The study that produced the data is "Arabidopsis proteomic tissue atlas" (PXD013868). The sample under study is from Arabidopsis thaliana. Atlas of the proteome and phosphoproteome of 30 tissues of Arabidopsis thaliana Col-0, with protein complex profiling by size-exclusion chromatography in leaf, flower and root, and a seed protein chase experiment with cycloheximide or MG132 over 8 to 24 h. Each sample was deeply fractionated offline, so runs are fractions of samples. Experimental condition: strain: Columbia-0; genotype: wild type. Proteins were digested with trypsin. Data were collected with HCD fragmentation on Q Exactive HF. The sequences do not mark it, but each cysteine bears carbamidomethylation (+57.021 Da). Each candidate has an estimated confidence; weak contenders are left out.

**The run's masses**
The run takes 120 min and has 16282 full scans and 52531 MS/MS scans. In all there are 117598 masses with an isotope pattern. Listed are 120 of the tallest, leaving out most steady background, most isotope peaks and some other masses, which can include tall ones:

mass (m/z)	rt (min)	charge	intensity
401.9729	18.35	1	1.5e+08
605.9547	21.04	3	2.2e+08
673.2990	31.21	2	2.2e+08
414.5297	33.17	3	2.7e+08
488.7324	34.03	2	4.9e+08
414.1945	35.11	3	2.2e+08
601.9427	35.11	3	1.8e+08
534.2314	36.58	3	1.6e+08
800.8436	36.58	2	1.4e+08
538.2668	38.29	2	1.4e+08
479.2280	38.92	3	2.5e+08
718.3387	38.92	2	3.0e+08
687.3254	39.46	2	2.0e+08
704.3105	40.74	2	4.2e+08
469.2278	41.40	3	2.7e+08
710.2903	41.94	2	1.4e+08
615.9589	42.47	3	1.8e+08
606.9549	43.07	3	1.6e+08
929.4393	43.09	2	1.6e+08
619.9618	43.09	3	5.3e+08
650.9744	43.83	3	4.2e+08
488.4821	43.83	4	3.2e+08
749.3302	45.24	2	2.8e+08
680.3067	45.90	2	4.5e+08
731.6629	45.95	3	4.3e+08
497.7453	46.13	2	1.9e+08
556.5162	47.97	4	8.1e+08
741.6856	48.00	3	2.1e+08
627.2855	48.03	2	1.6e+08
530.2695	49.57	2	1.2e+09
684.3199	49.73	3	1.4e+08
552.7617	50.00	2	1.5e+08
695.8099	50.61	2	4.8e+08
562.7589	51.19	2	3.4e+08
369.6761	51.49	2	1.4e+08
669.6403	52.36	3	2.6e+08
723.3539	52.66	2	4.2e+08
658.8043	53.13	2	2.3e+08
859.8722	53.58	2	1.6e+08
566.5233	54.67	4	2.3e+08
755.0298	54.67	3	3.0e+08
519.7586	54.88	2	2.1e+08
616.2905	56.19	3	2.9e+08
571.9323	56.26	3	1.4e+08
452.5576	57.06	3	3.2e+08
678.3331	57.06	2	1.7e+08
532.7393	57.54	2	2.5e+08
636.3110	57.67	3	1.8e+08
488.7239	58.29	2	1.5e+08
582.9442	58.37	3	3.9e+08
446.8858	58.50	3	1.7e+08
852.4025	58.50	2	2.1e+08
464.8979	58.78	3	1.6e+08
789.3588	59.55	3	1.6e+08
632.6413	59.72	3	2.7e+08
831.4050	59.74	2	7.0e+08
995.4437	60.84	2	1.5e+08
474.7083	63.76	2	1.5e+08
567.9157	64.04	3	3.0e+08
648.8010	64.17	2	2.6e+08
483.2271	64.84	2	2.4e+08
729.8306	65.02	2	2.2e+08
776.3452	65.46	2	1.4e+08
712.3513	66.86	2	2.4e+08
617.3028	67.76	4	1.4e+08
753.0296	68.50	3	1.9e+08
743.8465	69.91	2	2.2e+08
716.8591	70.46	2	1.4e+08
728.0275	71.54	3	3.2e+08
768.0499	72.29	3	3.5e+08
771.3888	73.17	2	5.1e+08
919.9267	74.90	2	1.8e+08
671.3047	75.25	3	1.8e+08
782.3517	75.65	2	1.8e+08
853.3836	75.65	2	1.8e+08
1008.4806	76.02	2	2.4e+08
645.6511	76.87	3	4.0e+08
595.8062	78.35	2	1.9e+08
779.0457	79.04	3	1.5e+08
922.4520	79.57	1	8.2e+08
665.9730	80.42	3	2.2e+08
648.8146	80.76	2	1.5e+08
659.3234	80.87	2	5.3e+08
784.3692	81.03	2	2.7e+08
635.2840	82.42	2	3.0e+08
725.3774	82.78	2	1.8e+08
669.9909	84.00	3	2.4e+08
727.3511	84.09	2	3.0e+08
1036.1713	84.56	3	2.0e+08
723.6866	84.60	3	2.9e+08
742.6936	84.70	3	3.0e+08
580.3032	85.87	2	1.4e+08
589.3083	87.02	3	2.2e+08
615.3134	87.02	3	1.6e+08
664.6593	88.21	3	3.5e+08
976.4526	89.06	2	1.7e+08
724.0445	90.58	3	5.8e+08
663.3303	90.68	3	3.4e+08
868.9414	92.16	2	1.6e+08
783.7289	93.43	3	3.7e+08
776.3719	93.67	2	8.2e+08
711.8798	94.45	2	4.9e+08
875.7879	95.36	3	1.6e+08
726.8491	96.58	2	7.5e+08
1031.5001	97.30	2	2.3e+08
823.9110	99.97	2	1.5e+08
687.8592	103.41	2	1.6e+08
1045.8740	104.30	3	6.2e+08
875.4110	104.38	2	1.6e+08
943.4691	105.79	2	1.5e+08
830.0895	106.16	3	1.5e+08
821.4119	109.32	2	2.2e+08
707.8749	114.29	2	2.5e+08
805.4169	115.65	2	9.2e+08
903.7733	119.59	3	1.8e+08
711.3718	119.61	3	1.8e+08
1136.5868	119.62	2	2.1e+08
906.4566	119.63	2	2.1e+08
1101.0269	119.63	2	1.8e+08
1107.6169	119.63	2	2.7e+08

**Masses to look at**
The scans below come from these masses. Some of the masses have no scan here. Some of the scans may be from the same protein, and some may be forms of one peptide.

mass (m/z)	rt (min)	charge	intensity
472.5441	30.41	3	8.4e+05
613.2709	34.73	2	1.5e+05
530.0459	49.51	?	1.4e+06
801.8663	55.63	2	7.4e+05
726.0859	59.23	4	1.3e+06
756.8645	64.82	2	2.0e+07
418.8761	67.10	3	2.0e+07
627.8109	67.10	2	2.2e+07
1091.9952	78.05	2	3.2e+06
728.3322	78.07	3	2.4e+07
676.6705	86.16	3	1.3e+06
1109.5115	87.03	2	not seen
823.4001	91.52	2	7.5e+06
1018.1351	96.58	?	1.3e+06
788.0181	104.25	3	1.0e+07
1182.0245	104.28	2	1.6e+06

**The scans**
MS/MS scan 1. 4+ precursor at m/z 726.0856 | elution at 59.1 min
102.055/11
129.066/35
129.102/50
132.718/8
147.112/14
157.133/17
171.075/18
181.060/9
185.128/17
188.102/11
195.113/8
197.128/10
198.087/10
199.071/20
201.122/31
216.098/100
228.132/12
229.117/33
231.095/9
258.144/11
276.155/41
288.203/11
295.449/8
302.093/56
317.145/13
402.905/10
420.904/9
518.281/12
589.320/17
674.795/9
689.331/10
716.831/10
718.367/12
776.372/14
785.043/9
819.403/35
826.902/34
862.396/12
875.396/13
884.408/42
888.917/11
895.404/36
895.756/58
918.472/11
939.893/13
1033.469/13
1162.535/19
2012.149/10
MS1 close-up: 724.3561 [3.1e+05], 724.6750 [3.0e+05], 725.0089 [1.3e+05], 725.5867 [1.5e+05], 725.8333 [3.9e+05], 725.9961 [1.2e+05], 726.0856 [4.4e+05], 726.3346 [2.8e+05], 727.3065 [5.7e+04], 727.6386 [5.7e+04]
Labelled peaks:
147.11,y1 +K
276.16,y2 +E
518.28,y4 +LE
589.32,y5 +A
718.37,y6 +E
819.40,y7 +T
918.47,y8 +V
1162.54,y10 +ED
689.33,y12++ +SK
776.37,y14++ +SS
826.90,y15++ +T
884.41,y16++ +D
785.04,y21+++
895.40,y24+++ +TDD
216.10,b2 +TN
317.15,b3 +T
674.80,b12++
875.40,b24+++
129.10,y1-H2O
258.14,y2-H2O
198.09,b2-H2O
199.07,b2-NH3
188.10,a2
157.13,internal AL-CO
185.13,internal AL
201.12,internal VT
229.12,internal LD
231.10,internal TE
102.06,imm E
Best match: TNTDDSKQELDTSSSKEDVTEALEEK selected as M+2
Confidence: 99%
Protein: Protein NO VEIN (NOV, F4JTS8)

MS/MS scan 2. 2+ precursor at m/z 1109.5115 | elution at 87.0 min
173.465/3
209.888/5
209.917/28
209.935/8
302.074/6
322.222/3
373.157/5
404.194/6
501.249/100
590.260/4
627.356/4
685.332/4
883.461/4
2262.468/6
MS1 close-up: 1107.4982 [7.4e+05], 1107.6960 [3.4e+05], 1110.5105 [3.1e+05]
Labelled peaks:
404.19,y3 +PCK
501.25,y4 +P
590.26,b5
685.33,b6-H2O
Best match: TTNCLLLEGDGEEWVPPCK
Confidence: 60%
Next best: anything else, 40%
Protein: Protein NO VEIN (NOV, F4JTS8), if the peptide is right

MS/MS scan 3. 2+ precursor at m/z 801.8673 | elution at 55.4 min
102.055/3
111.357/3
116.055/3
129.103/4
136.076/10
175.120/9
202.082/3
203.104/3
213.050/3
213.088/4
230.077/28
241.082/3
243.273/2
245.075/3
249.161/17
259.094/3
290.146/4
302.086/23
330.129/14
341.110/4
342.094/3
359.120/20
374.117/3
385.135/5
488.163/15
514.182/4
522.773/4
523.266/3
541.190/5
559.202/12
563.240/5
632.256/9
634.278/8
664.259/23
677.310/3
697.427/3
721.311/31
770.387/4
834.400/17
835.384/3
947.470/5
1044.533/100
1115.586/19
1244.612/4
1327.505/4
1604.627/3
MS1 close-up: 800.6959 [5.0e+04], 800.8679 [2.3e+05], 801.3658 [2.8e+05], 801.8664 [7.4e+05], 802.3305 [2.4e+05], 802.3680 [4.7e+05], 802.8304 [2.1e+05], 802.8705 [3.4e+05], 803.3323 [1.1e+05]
Labelled peaks:
175.12,y1 +R
290.15,y2 +D
563.24,y5 +SGE
634.28,y6 +A
721.31,y7 +S
834.40,y8 +I
947.47,y9 +L
1044.53,y10 +P
522.77,y10++
1115.59,y11 +A
1244.61,y12 +E
230.08,b2 +ND
359.12,b3 +E
488.16,b4 +E
559.20,b5 +A
213.05,b2-NH3
341.11,b3-H2O
342.09,b3-NH3
541.19,b5-H2O
202.08,a2
241.08,internal EE-H2O
245.08,internal DE
259.09,internal EE
330.13,internal EEA
374.12,internal DEE
102.06,imm E
Best match: NDEEAPLISASGEDR
Confidence: 99%
Protein: UNC93-like protein 3 (At3g09470, Q94AA1)

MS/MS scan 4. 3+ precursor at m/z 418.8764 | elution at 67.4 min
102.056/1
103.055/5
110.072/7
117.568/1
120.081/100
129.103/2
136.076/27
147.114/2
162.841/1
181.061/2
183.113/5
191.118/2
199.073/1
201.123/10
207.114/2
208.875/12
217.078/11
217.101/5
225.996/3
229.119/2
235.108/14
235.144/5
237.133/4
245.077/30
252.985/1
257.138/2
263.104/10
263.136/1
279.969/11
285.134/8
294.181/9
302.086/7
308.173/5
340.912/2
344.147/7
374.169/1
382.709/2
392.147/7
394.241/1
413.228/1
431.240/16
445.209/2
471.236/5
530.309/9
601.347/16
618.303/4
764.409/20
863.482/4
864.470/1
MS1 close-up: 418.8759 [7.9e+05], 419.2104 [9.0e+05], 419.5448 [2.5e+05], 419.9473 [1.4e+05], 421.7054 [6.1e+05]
Labelled peaks:
147.11,y1 +K
294.18,y2 +F
431.24,y3 +H
530.31,y4 +V
601.35,y5 +A
764.41,y6 +Y
382.71,y6++
863.48,y7 +V
263.10,b2 +FD
392.15,b3 +E
129.10,y1-H2O
413.23,y3-H2O
235.11,a2
201.12,internal EV-CO
229.12,internal EV
237.13,internal VH
245.08,internal DE
257.14,internal HF-CO
285.13,internal HF
308.17,internal AVH
344.15,internal DEV
471.24,internal YAVH
102.06,imm E
110.07,imm H
120.08,imm F
136.08,imm Y
Best match: FDEVYAVHFK
Confidence: 99%
Protein: hypothetical protein (AT9943_LOCUS21320, A0A7G2FDK0)

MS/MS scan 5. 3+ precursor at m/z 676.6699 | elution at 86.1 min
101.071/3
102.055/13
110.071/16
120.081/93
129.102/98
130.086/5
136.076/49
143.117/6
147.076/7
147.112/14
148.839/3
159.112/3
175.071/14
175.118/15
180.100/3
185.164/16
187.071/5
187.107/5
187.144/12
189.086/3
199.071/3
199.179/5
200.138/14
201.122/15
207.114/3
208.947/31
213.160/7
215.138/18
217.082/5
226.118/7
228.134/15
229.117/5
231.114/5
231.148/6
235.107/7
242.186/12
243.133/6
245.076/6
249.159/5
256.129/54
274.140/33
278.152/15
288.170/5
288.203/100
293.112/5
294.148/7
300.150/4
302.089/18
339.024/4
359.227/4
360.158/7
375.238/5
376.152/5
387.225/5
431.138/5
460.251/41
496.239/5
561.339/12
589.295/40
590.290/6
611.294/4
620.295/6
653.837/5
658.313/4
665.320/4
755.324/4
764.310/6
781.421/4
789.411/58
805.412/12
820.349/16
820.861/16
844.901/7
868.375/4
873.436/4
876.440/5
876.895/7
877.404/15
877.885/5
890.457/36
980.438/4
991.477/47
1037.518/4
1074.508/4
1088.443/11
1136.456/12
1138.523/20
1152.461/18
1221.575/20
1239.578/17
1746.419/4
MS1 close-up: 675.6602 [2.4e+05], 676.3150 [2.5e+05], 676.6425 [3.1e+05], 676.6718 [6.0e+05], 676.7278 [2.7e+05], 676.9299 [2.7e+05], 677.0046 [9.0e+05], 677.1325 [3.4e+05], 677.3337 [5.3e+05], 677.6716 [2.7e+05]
Labelled peaks:
175.12,y1 +R
288.20,y2 +L
460.25,y4 +GD
589.30,y5 +E
789.41,y7 +LS
890.46,y8 +T
1037.52,y9 +F
375.24,b3 +KVF
561.34,b5 +SV
805.41,b7 +DE
876.44,b8 +A
991.48,b9 +D
496.24,b9++
1138.52,b10 +F
1239.58,b11 +T
620.30,b11++
658.31,y6-H2O
873.44,y8-NH3
1221.58,b11-H2O
611.29,b11-H2O++
159.11,internal SV-CO
187.07,internal AD
187.11,internal SV
187.14,internal TL-CO
189.09,internal SE-CO
199.07,internal SE-H2O
201.12,internal LS
207.11,internal FS-CO
215.14,internal TL
217.08,internal SE
229.12,internal DL
235.11,internal FS
245.08,internal DE
431.14,internal DEAD
102.06,imm E
120.08,imm F
Best match: KVFSVDEADFTLSEGDLR
Confidence: 99%
Protein: Protein NO VEIN (NOV, F4JTS8)

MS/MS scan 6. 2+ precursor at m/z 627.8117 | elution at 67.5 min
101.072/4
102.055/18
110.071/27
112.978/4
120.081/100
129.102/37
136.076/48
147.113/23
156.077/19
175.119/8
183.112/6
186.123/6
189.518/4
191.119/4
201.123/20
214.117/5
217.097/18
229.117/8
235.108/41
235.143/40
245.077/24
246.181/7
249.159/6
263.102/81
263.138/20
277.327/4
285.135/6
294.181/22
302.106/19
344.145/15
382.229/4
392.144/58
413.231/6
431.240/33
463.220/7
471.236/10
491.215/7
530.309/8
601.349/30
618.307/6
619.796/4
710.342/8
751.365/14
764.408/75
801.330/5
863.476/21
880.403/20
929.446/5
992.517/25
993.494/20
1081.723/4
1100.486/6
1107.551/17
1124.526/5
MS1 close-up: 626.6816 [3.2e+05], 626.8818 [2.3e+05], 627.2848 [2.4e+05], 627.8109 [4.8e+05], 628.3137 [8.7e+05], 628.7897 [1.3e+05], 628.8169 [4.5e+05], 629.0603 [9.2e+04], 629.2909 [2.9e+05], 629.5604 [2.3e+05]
The same neutral mass as scan 4, in a different charge state and at about the same time. The peaks in common include that scan's b3, y1, y2, y3, y4, y5, y6 and y7.
Labelled peaks:
147.11,y1 +K
294.18,y2 +F
431.24,y3 +H
530.31,y4 +V
601.35,y5 +A
764.41,y6 +Y
863.48,y7 +V
992.52,y8 +E
1107.55,y9 +D
263.10,b2 +FD
392.14,b3 +E
491.22,b4 +V
129.10,y1-H2O
413.23,y3-H2O
235.11,a2
463.22,a4
201.12,internal EV-CO
229.12,internal EV
235.14,internal VY-CO
245.08,internal DE
263.14,internal VY
285.14,internal HF
344.15,internal DEV
471.24,internal YAVH
102.06,imm E
110.07,imm H
120.08,imm F
136.08,imm Y
Best match: FDEVYAVHFK
Confidence: 99%
Protein: hypothetical protein (AT9943_LOCUS21320, A0A7G2FDK0)

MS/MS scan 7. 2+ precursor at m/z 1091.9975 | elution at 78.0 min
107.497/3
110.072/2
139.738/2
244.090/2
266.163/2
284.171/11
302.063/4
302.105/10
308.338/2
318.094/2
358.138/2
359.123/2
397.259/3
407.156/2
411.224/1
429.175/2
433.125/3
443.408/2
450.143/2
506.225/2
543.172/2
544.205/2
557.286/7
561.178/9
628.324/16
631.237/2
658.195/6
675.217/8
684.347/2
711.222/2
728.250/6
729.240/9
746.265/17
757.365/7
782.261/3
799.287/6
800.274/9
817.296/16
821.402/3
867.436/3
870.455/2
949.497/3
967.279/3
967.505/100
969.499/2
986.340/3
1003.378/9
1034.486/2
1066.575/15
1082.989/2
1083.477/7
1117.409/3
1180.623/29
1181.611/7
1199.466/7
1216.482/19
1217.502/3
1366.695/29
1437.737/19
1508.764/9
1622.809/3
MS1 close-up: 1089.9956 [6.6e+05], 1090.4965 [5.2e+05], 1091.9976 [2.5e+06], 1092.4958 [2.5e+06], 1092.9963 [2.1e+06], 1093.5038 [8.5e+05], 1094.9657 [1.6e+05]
Labelled peaks:
284.17,y2 +HK
397.26,y3 +I
557.29,y4 +C
628.32,y5 +A
757.37,y6 +E
870.46,y7 +L
967.51,y8 +P
1066.58,y9 +V
1180.62,y10 +N
1366.70,y11 +W
1437.74,y12 +A
1508.76,y13 +A
1622.81,y14 +N
1034.49,y18++
318.09,b3 +DSD
433.13,b4 +D
561.18,b5 +Q
675.22,b6 +N
746.27,b7 +A
817.30,b8 +A
1003.38,b9 +W
1117.41,b10 +N
1216.48,b11 +V
266.16,y2-H2O
949.50,y8-H2O
867.44,y15-NH3++
543.17,b5-H2O
658.20,b6-NH3
728.25,b7-H2O
729.24,b7-NH3
799.29,b8-H2O
800.27,b8-NH3
986.34,b9-NH3
1199.47,b11-NH3
1082.99,p-H2O++
1083.48,p-NH3++
358.14,internal DQN
359.12,internal DDQ
411.22,internal PLEA
429.18,internal DQNA
110.07,imm H
Best match: DSDDQNAAWNVPLEACIHK
Confidence: 99%
Protein: Probable methyltransferase PMT24 (At1g29470, Q6NPR7)

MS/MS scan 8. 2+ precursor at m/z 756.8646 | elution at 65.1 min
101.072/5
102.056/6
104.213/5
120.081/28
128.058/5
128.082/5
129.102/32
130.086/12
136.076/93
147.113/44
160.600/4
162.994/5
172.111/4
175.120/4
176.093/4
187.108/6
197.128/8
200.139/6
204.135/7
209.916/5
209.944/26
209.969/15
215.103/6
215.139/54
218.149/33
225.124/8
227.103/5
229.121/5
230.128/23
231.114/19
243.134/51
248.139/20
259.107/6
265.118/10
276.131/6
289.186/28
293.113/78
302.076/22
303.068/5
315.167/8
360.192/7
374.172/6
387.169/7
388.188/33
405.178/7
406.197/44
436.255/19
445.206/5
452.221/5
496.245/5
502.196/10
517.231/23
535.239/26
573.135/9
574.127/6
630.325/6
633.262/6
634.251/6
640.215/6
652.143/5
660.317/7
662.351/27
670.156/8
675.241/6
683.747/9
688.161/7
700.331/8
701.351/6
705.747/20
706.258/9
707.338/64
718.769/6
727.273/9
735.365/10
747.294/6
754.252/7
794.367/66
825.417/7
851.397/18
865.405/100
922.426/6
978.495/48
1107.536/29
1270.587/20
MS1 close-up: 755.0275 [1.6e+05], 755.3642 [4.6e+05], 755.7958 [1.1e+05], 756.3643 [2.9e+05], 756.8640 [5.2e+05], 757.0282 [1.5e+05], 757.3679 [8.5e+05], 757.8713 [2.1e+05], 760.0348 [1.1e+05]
Labelled peaks:
147.11,y1 +K
204.14,y2 +G
496.25,y4 +YE
707.34,y6 +PN
794.37,y7 +S
865.41,y8 +A
978.50,y9 +I
1107.54,y10 +E
1270.59,y11 +Y
243.13,b2 +EL
406.20,b3 +Y
535.24,b4 +E
129.10,y1-H2O
130.09,y1-NH3
187.11,y2-NH3
315.17,y3-H2O
225.12,b2-H2O
388.19,b3-H2O
517.23,b4-H2O
701.35,b6-H2O
102.06,a1
215.14,a2
265.12,internal YE-CO
293.11,internal YE
136.08,imm Y
Best match: ELYEIASPNYEGK
Confidence: 99%
Protein: hypothetical protein (AT9943_LOCUS21320, A0A7G2FDK0)

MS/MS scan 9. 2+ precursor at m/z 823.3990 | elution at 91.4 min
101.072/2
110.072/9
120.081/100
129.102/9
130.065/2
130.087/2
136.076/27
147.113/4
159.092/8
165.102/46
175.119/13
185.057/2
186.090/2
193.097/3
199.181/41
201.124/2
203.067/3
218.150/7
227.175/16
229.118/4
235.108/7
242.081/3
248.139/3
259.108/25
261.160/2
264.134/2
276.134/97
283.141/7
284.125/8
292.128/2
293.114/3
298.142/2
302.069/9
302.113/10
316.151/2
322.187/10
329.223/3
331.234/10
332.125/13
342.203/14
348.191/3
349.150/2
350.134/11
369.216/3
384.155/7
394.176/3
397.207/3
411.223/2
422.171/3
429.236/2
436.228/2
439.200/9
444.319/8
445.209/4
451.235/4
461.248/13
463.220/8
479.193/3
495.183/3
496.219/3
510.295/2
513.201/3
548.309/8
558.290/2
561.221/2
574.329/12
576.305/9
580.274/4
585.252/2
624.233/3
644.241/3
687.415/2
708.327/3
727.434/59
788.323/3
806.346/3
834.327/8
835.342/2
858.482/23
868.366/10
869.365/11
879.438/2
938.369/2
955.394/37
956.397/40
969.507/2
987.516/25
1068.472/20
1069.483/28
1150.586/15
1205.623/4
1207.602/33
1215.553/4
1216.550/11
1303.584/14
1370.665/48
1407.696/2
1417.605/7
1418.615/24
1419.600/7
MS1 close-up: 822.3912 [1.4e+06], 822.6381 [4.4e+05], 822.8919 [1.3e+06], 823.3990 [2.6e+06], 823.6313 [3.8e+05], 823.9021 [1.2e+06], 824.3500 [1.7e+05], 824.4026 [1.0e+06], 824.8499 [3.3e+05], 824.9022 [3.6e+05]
Labelled peaks:
147.11,y1 +K
218.15,y2 +A
331.23,y3 +L
444.32,y4 +I
727.43,y7 +PAD
858.48,y8 +M
987.52,y9 +E
1150.59,y10 +Y
1207.60,y11 +G
1370.67,y12 +Y
276.13,b2 +FQ
439.20,b3 +Y
496.22,b4 +G
788.32,b6 +YE
129.10,y1-H2O
130.09,y1-NH3
201.12,y2-NH3
969.51,y9-H2O
259.11,b2-NH3
422.17,b3-NH3
479.19,b4-NH3
248.14,a2
199.18,internal IL-CO
227.18,internal IL
229.12,internal DI
264.13,internal QY-CO
284.13,internal PAD
292.13,internal QY
293.11,internal YE
332.13,internal GYE-H2O
342.20,internal DIL
349.15,internal QYG
350.13,internal GYE
384.16,internal YGY
397.21,internal PADI
510.30,internal PADIL
513.20,internal YGYE
101.07,imm Q
120.08,imm F
136.08,imm Y
Best match: FQYGYEMPADILAK
Confidence: 99%
Protein: Proteasome subunit alpha type-6-B (PAA2, O81147)

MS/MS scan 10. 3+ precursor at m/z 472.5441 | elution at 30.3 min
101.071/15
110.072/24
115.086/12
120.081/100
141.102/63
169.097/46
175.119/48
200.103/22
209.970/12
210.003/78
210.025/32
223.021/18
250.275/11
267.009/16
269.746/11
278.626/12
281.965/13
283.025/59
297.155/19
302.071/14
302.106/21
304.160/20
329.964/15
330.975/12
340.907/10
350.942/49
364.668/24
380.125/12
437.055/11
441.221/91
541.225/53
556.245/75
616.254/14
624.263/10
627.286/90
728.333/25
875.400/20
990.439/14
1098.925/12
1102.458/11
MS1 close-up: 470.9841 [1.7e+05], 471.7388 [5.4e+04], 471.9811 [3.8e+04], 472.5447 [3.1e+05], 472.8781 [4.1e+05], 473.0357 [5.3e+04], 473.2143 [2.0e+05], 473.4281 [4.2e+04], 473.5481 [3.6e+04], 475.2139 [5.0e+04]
Labelled peaks:
175.12,y1 +R
304.16,y2 +E
441.22,y3 +H
556.25,y4 +D
278.63,y4++
627.29,y5 +A
728.33,y6 +T
364.67,y6++
875.40,y7 +F
990.44,y8 +D
624.26,y10++ +QE
169.10,b2 +PA
297.16,b3 +Q
541.23,b5 +ED
1102.46,y9-NH3
141.10,a2
200.10,internal AQ
101.07,imm Q
110.07,imm H
120.08,imm F
Best match: PAQEDFTADHER
Confidence: 99%
Protein: Probable methyltransferase PMT24 (At1g29470, Q6NPR7)

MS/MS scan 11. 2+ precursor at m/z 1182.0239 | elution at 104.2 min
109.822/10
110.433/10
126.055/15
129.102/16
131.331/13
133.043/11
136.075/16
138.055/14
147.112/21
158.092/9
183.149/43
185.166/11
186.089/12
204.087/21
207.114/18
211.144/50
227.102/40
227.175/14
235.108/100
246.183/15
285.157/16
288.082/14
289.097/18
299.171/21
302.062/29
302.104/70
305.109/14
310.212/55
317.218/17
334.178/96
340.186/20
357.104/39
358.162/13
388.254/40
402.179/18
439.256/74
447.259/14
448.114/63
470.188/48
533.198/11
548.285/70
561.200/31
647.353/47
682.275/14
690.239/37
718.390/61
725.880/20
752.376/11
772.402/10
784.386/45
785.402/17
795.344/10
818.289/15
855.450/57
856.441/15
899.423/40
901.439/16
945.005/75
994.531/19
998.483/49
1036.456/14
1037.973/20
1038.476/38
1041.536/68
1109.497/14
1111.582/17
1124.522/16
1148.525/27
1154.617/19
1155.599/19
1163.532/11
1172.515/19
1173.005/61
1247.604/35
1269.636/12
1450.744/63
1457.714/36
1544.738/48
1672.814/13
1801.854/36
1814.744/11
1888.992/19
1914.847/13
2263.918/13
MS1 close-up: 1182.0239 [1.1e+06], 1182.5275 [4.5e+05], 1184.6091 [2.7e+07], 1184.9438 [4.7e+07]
Labelled peaks:
147.11,y1 +K
246.18,y2 +V
317.22,y3 +A
388.25,y4 +A
548.29,y5 +C
647.35,y6 +V
718.39,y7 +A
855.45,y8 +H
1041.54,y9 +W
1154.62,y10 +I
1269.64,y11 +D
1457.71,y13 +ST
1544.74,y14 +S
1672.81,y15 +Q
1801.85,y16 +E
901.44,y16++
1037.97,y18++ +CI
288.08,b3 +DGD
448.11,b4 +C
561.20,b5 +I
690.24,b6 +E
818.29,b7 +Q
1814.74,b16
129.10,y1-H2O
533.20,a5
1172.52,p-H2O++
1173.01,p-NH3++
402.18,internal AVCA
133.04,imm C(cam)
1038.48,y18++ isotope
Best match: DGDCIEQSSTDIWHAVCAAVK selected as M+1
Confidence: 99%
Protein: FGGY carbohydrate kinase domain-containing protein (C24_LOCUS19723, A0A5S9XZF4)

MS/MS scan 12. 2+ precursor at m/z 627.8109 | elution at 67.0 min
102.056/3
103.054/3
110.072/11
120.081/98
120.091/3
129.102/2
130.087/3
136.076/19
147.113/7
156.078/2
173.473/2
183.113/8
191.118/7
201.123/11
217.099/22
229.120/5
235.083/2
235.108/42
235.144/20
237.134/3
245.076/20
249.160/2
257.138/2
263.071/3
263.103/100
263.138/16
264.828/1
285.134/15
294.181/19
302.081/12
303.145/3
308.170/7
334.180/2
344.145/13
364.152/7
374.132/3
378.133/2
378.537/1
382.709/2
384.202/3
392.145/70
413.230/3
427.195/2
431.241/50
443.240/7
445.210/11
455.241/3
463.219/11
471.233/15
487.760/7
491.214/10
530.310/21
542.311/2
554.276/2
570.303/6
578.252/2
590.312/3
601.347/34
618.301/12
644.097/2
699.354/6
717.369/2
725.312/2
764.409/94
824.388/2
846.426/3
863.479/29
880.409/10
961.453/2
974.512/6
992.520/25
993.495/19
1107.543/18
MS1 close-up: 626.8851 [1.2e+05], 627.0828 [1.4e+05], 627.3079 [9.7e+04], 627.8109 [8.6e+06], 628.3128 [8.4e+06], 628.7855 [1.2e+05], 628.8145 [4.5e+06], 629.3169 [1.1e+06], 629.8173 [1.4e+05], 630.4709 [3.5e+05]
Same neutral mass as scan 4, at another charge and at about the same time. Recurring here: scan 4's y1, y2, y3, y4, y5, y6, y6++ and y7.
Labelled peaks:
147.11,y1 +K
294.18,y2 +F
431.24,y3 +H
530.31,y4 +V
601.35,y5 +A
764.41,y6 +Y
382.71,y6++
863.48,y7 +V
992.52,y8 +E
1107.54,y9 +D
554.28,y9++
263.10,b2 +FD
392.15,b3 +E
491.21,b4 +V
725.31,b6 +YA
824.39,b7 +V
129.10,y1-H2O
130.09,y1-NH3
413.23,y3-H2O
974.51,y8-H2O
487.76,y8-H2O++
374.13,b3-H2O
235.11,a2
364.15,a3
463.22,a4
201.12,internal EV-CO
229.12,internal EV
235.14,internal VY-CO
237.13,internal VH
245.08,internal DE
257.14,internal HF-CO
263.14,internal VY
285.13,internal HF
308.17,internal AVH
344.15,internal DEV
384.20,internal VHF
455.24,internal AVHF
471.23,internal YAVH
102.06,imm E
110.07,imm H
120.08,imm F
136.08,imm Y
Best match: FDEVYAVHFK
Confidence: 99%
Protein: hypothetical protein (AT9943_LOCUS21320, A0A7G2FDK0)

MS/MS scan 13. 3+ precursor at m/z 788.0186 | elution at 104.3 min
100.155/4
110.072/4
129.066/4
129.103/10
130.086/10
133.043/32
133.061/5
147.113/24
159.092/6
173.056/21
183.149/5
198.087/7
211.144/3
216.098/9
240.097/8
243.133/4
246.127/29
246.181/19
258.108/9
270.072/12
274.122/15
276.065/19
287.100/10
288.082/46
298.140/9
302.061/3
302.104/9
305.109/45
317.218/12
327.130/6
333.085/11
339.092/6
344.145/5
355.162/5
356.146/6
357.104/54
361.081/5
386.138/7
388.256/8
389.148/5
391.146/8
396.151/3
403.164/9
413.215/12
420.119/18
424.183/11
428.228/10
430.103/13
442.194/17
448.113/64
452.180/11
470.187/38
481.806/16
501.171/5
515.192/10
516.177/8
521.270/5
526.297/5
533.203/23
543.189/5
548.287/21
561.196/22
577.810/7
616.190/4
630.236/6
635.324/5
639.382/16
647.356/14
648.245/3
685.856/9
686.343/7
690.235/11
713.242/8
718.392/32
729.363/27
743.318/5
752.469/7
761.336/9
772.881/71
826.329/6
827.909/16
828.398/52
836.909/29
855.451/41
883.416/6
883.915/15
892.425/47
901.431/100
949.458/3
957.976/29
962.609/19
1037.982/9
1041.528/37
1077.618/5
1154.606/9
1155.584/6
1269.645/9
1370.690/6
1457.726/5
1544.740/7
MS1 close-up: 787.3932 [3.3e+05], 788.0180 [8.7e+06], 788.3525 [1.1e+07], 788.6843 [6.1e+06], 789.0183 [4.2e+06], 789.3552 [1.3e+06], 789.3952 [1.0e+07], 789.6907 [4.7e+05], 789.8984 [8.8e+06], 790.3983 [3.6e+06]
Labelled peaks:
147.11,y1 +K
246.18,y2 +V
317.22,y3 +A
388.26,y4 +A
548.29,y5 +C
647.36,y6 +V
718.39,y7 +A
855.45,y8 +H
428.23,y8++
1041.53,y9 +W
521.27,y9++
1154.61,y10 +I
577.81,y10++
1269.65,y11 +D
635.32,y11++
1370.69,y12 +T
1457.73,y13 +S
729.36,y13++
1544.74,y14 +S
772.88,y14++
836.91,y15++ +Q
901.43,y16++ +E
957.98,y17++ +I
1037.98,y18++ +C
173.06,b2 +DG
288.08,b3 +D
448.11,b4 +C
561.20,b5 +I
690.24,b6 +E
129.10,y1-H2O
130.09,y1-NH3
827.91,y15-H2O++
828.40,y15-NH3++
892.43,y16-H2O++
949.46,y17-NH3++
270.07,b3-H2O
430.10,b4-H2O
543.19,b5-H2O
420.12,a4
533.20,a5
198.09,internal QS-H2O
216.10,internal QS
240.10,internal EQ-H2O
243.13,internal IE
246.13,internal CI-CO
258.11,internal EQ
274.12,internal CI
276.07,internal DC
333.09,internal GDC
389.15,internal DCI
391.15,internal SSTD
403.16,internal CIE
110.07,imm H
133.04,imm C(cam)
159.09,imm W
Best match: DGDCIEQSSTDIWHAVCAAVK
Confidence: 99%
Protein: FGGY carbohydrate kinase domain-containing protein (C24_LOCUS19723, A0A5S9XZF4)

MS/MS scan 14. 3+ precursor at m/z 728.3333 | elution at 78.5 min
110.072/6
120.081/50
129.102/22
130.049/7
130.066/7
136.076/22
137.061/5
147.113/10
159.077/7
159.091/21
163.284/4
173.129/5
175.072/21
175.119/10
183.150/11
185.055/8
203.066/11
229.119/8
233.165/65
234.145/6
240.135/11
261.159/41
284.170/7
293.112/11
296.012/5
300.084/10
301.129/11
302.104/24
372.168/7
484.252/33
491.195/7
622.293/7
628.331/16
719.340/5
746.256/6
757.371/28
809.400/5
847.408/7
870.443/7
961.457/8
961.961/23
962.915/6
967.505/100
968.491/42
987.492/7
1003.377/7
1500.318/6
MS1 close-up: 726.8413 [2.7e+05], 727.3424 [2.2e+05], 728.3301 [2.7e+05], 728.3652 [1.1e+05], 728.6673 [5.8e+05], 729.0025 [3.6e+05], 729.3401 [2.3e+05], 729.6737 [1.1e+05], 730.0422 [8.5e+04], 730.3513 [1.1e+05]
The same neutral mass as scan 7, in a different charge state. Recurring here: scan 7's b7, b9, y2, y5, y6, y7 and y8.
Labelled peaks:
147.11,y1 +K
284.17,y2 +H
628.33,y5 +ACI
757.37,y6 +E
870.44,y7 +L
967.51,y8 +P
484.25,y8++
203.07,b2 +DS
746.26,b7
1003.38,b9 +AW
129.10,y1-H2O
185.06,b2-H2O
300.08,b3-H2O
175.07,a2
372.17,internal AWN
110.07,imm H
159.09,imm W
Best match: DSDDQNAAWNVPLEACIHK
Confidence: 99%
Protein: Probable methyltransferase PMT24 (At1g29470, Q6NPR7)

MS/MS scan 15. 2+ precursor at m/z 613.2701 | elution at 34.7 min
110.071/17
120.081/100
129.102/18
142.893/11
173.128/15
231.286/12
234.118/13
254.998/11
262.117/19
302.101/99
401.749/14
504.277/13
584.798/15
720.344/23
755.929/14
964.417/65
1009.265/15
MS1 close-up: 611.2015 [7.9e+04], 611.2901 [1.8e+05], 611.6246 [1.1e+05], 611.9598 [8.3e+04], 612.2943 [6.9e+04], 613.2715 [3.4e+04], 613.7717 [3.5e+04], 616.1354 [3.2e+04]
Labelled peaks:
504.28,y4
720.34,y6 +DT
964.42,y8 +DE
262.12,b2 +FN
120.08,imm F
Best match: FNDEDTETVR
Confidence: 90%
Protein: Nitrate regulatory gene2 protein (NRG2, Q93YU8)

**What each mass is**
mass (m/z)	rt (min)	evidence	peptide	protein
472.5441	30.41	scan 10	PAQEDFTADHER	At1g29470
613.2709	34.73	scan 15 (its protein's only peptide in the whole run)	FNDEDTETVR	NRG2 (rests on one peptide)
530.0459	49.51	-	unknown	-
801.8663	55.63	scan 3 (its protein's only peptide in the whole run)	NDEEAPLISASGEDR	At3g09470 (rests on one peptide)
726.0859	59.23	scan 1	TNTDDSKQELDTSSSKEDVTEALEEK selected as M+2	NOV
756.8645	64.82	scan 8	ELYEIASPNYEGK	hypothetical protein (A0A7G2FDK0)
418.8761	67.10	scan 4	FDEVYAVHFK	hypothetical protein (A0A7G2FDK0)
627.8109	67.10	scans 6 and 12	FDEVYAVHFK	hypothetical protein (A0A7G2FDK0)
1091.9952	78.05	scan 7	DSDDQNAAWNVPLEACIHK	At1g29470
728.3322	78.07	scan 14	DSDDQNAAWNVPLEACIHK	At1g29470
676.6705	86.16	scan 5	KVFSVDEADFTLSEGDLR	NOV
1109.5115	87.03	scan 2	TTNCLLLEGDGEEWVPPCK (uncertain)	NOV, if the peptide is right
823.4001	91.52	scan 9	FQYGYEMPADILAK	PAA2
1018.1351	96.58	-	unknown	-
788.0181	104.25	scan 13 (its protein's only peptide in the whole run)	DGDCIEQSSTDIWHAVCAAVK	FGGY carbohydrate kinase domain-containing protein (A0A5S9XZF4) (rests on one peptide)
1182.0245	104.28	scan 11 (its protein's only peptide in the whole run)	DGDCIEQSSTDIWHAVCAAVK selected as M+1	FGGY carbohydrate kinase domain-containing protein (A0A5S9XZF4) (rests on one peptide)

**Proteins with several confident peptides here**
- Scans 1 and 5: 2 peptides of Protein NO VEIN (NOV, F4JTS8). These scans cover residues 525-542 and 2495-2520 of its 2729 residues. Scan 2 may belong here too.
- Scans 4, 6, 8 and 12: 2 peptides of hypothetical protein (AT9943_LOCUS21320, A0A7G2FDK0). These scans cover residues 114-126 and 246-255 of its 325 residues.
- Scans 7, 10 and 14: 2 peptides of Probable methyltransferase PMT24 (At1g29470, Q6NPR7). These scans cover residues 532-550 and 587-598 of its 770 residues.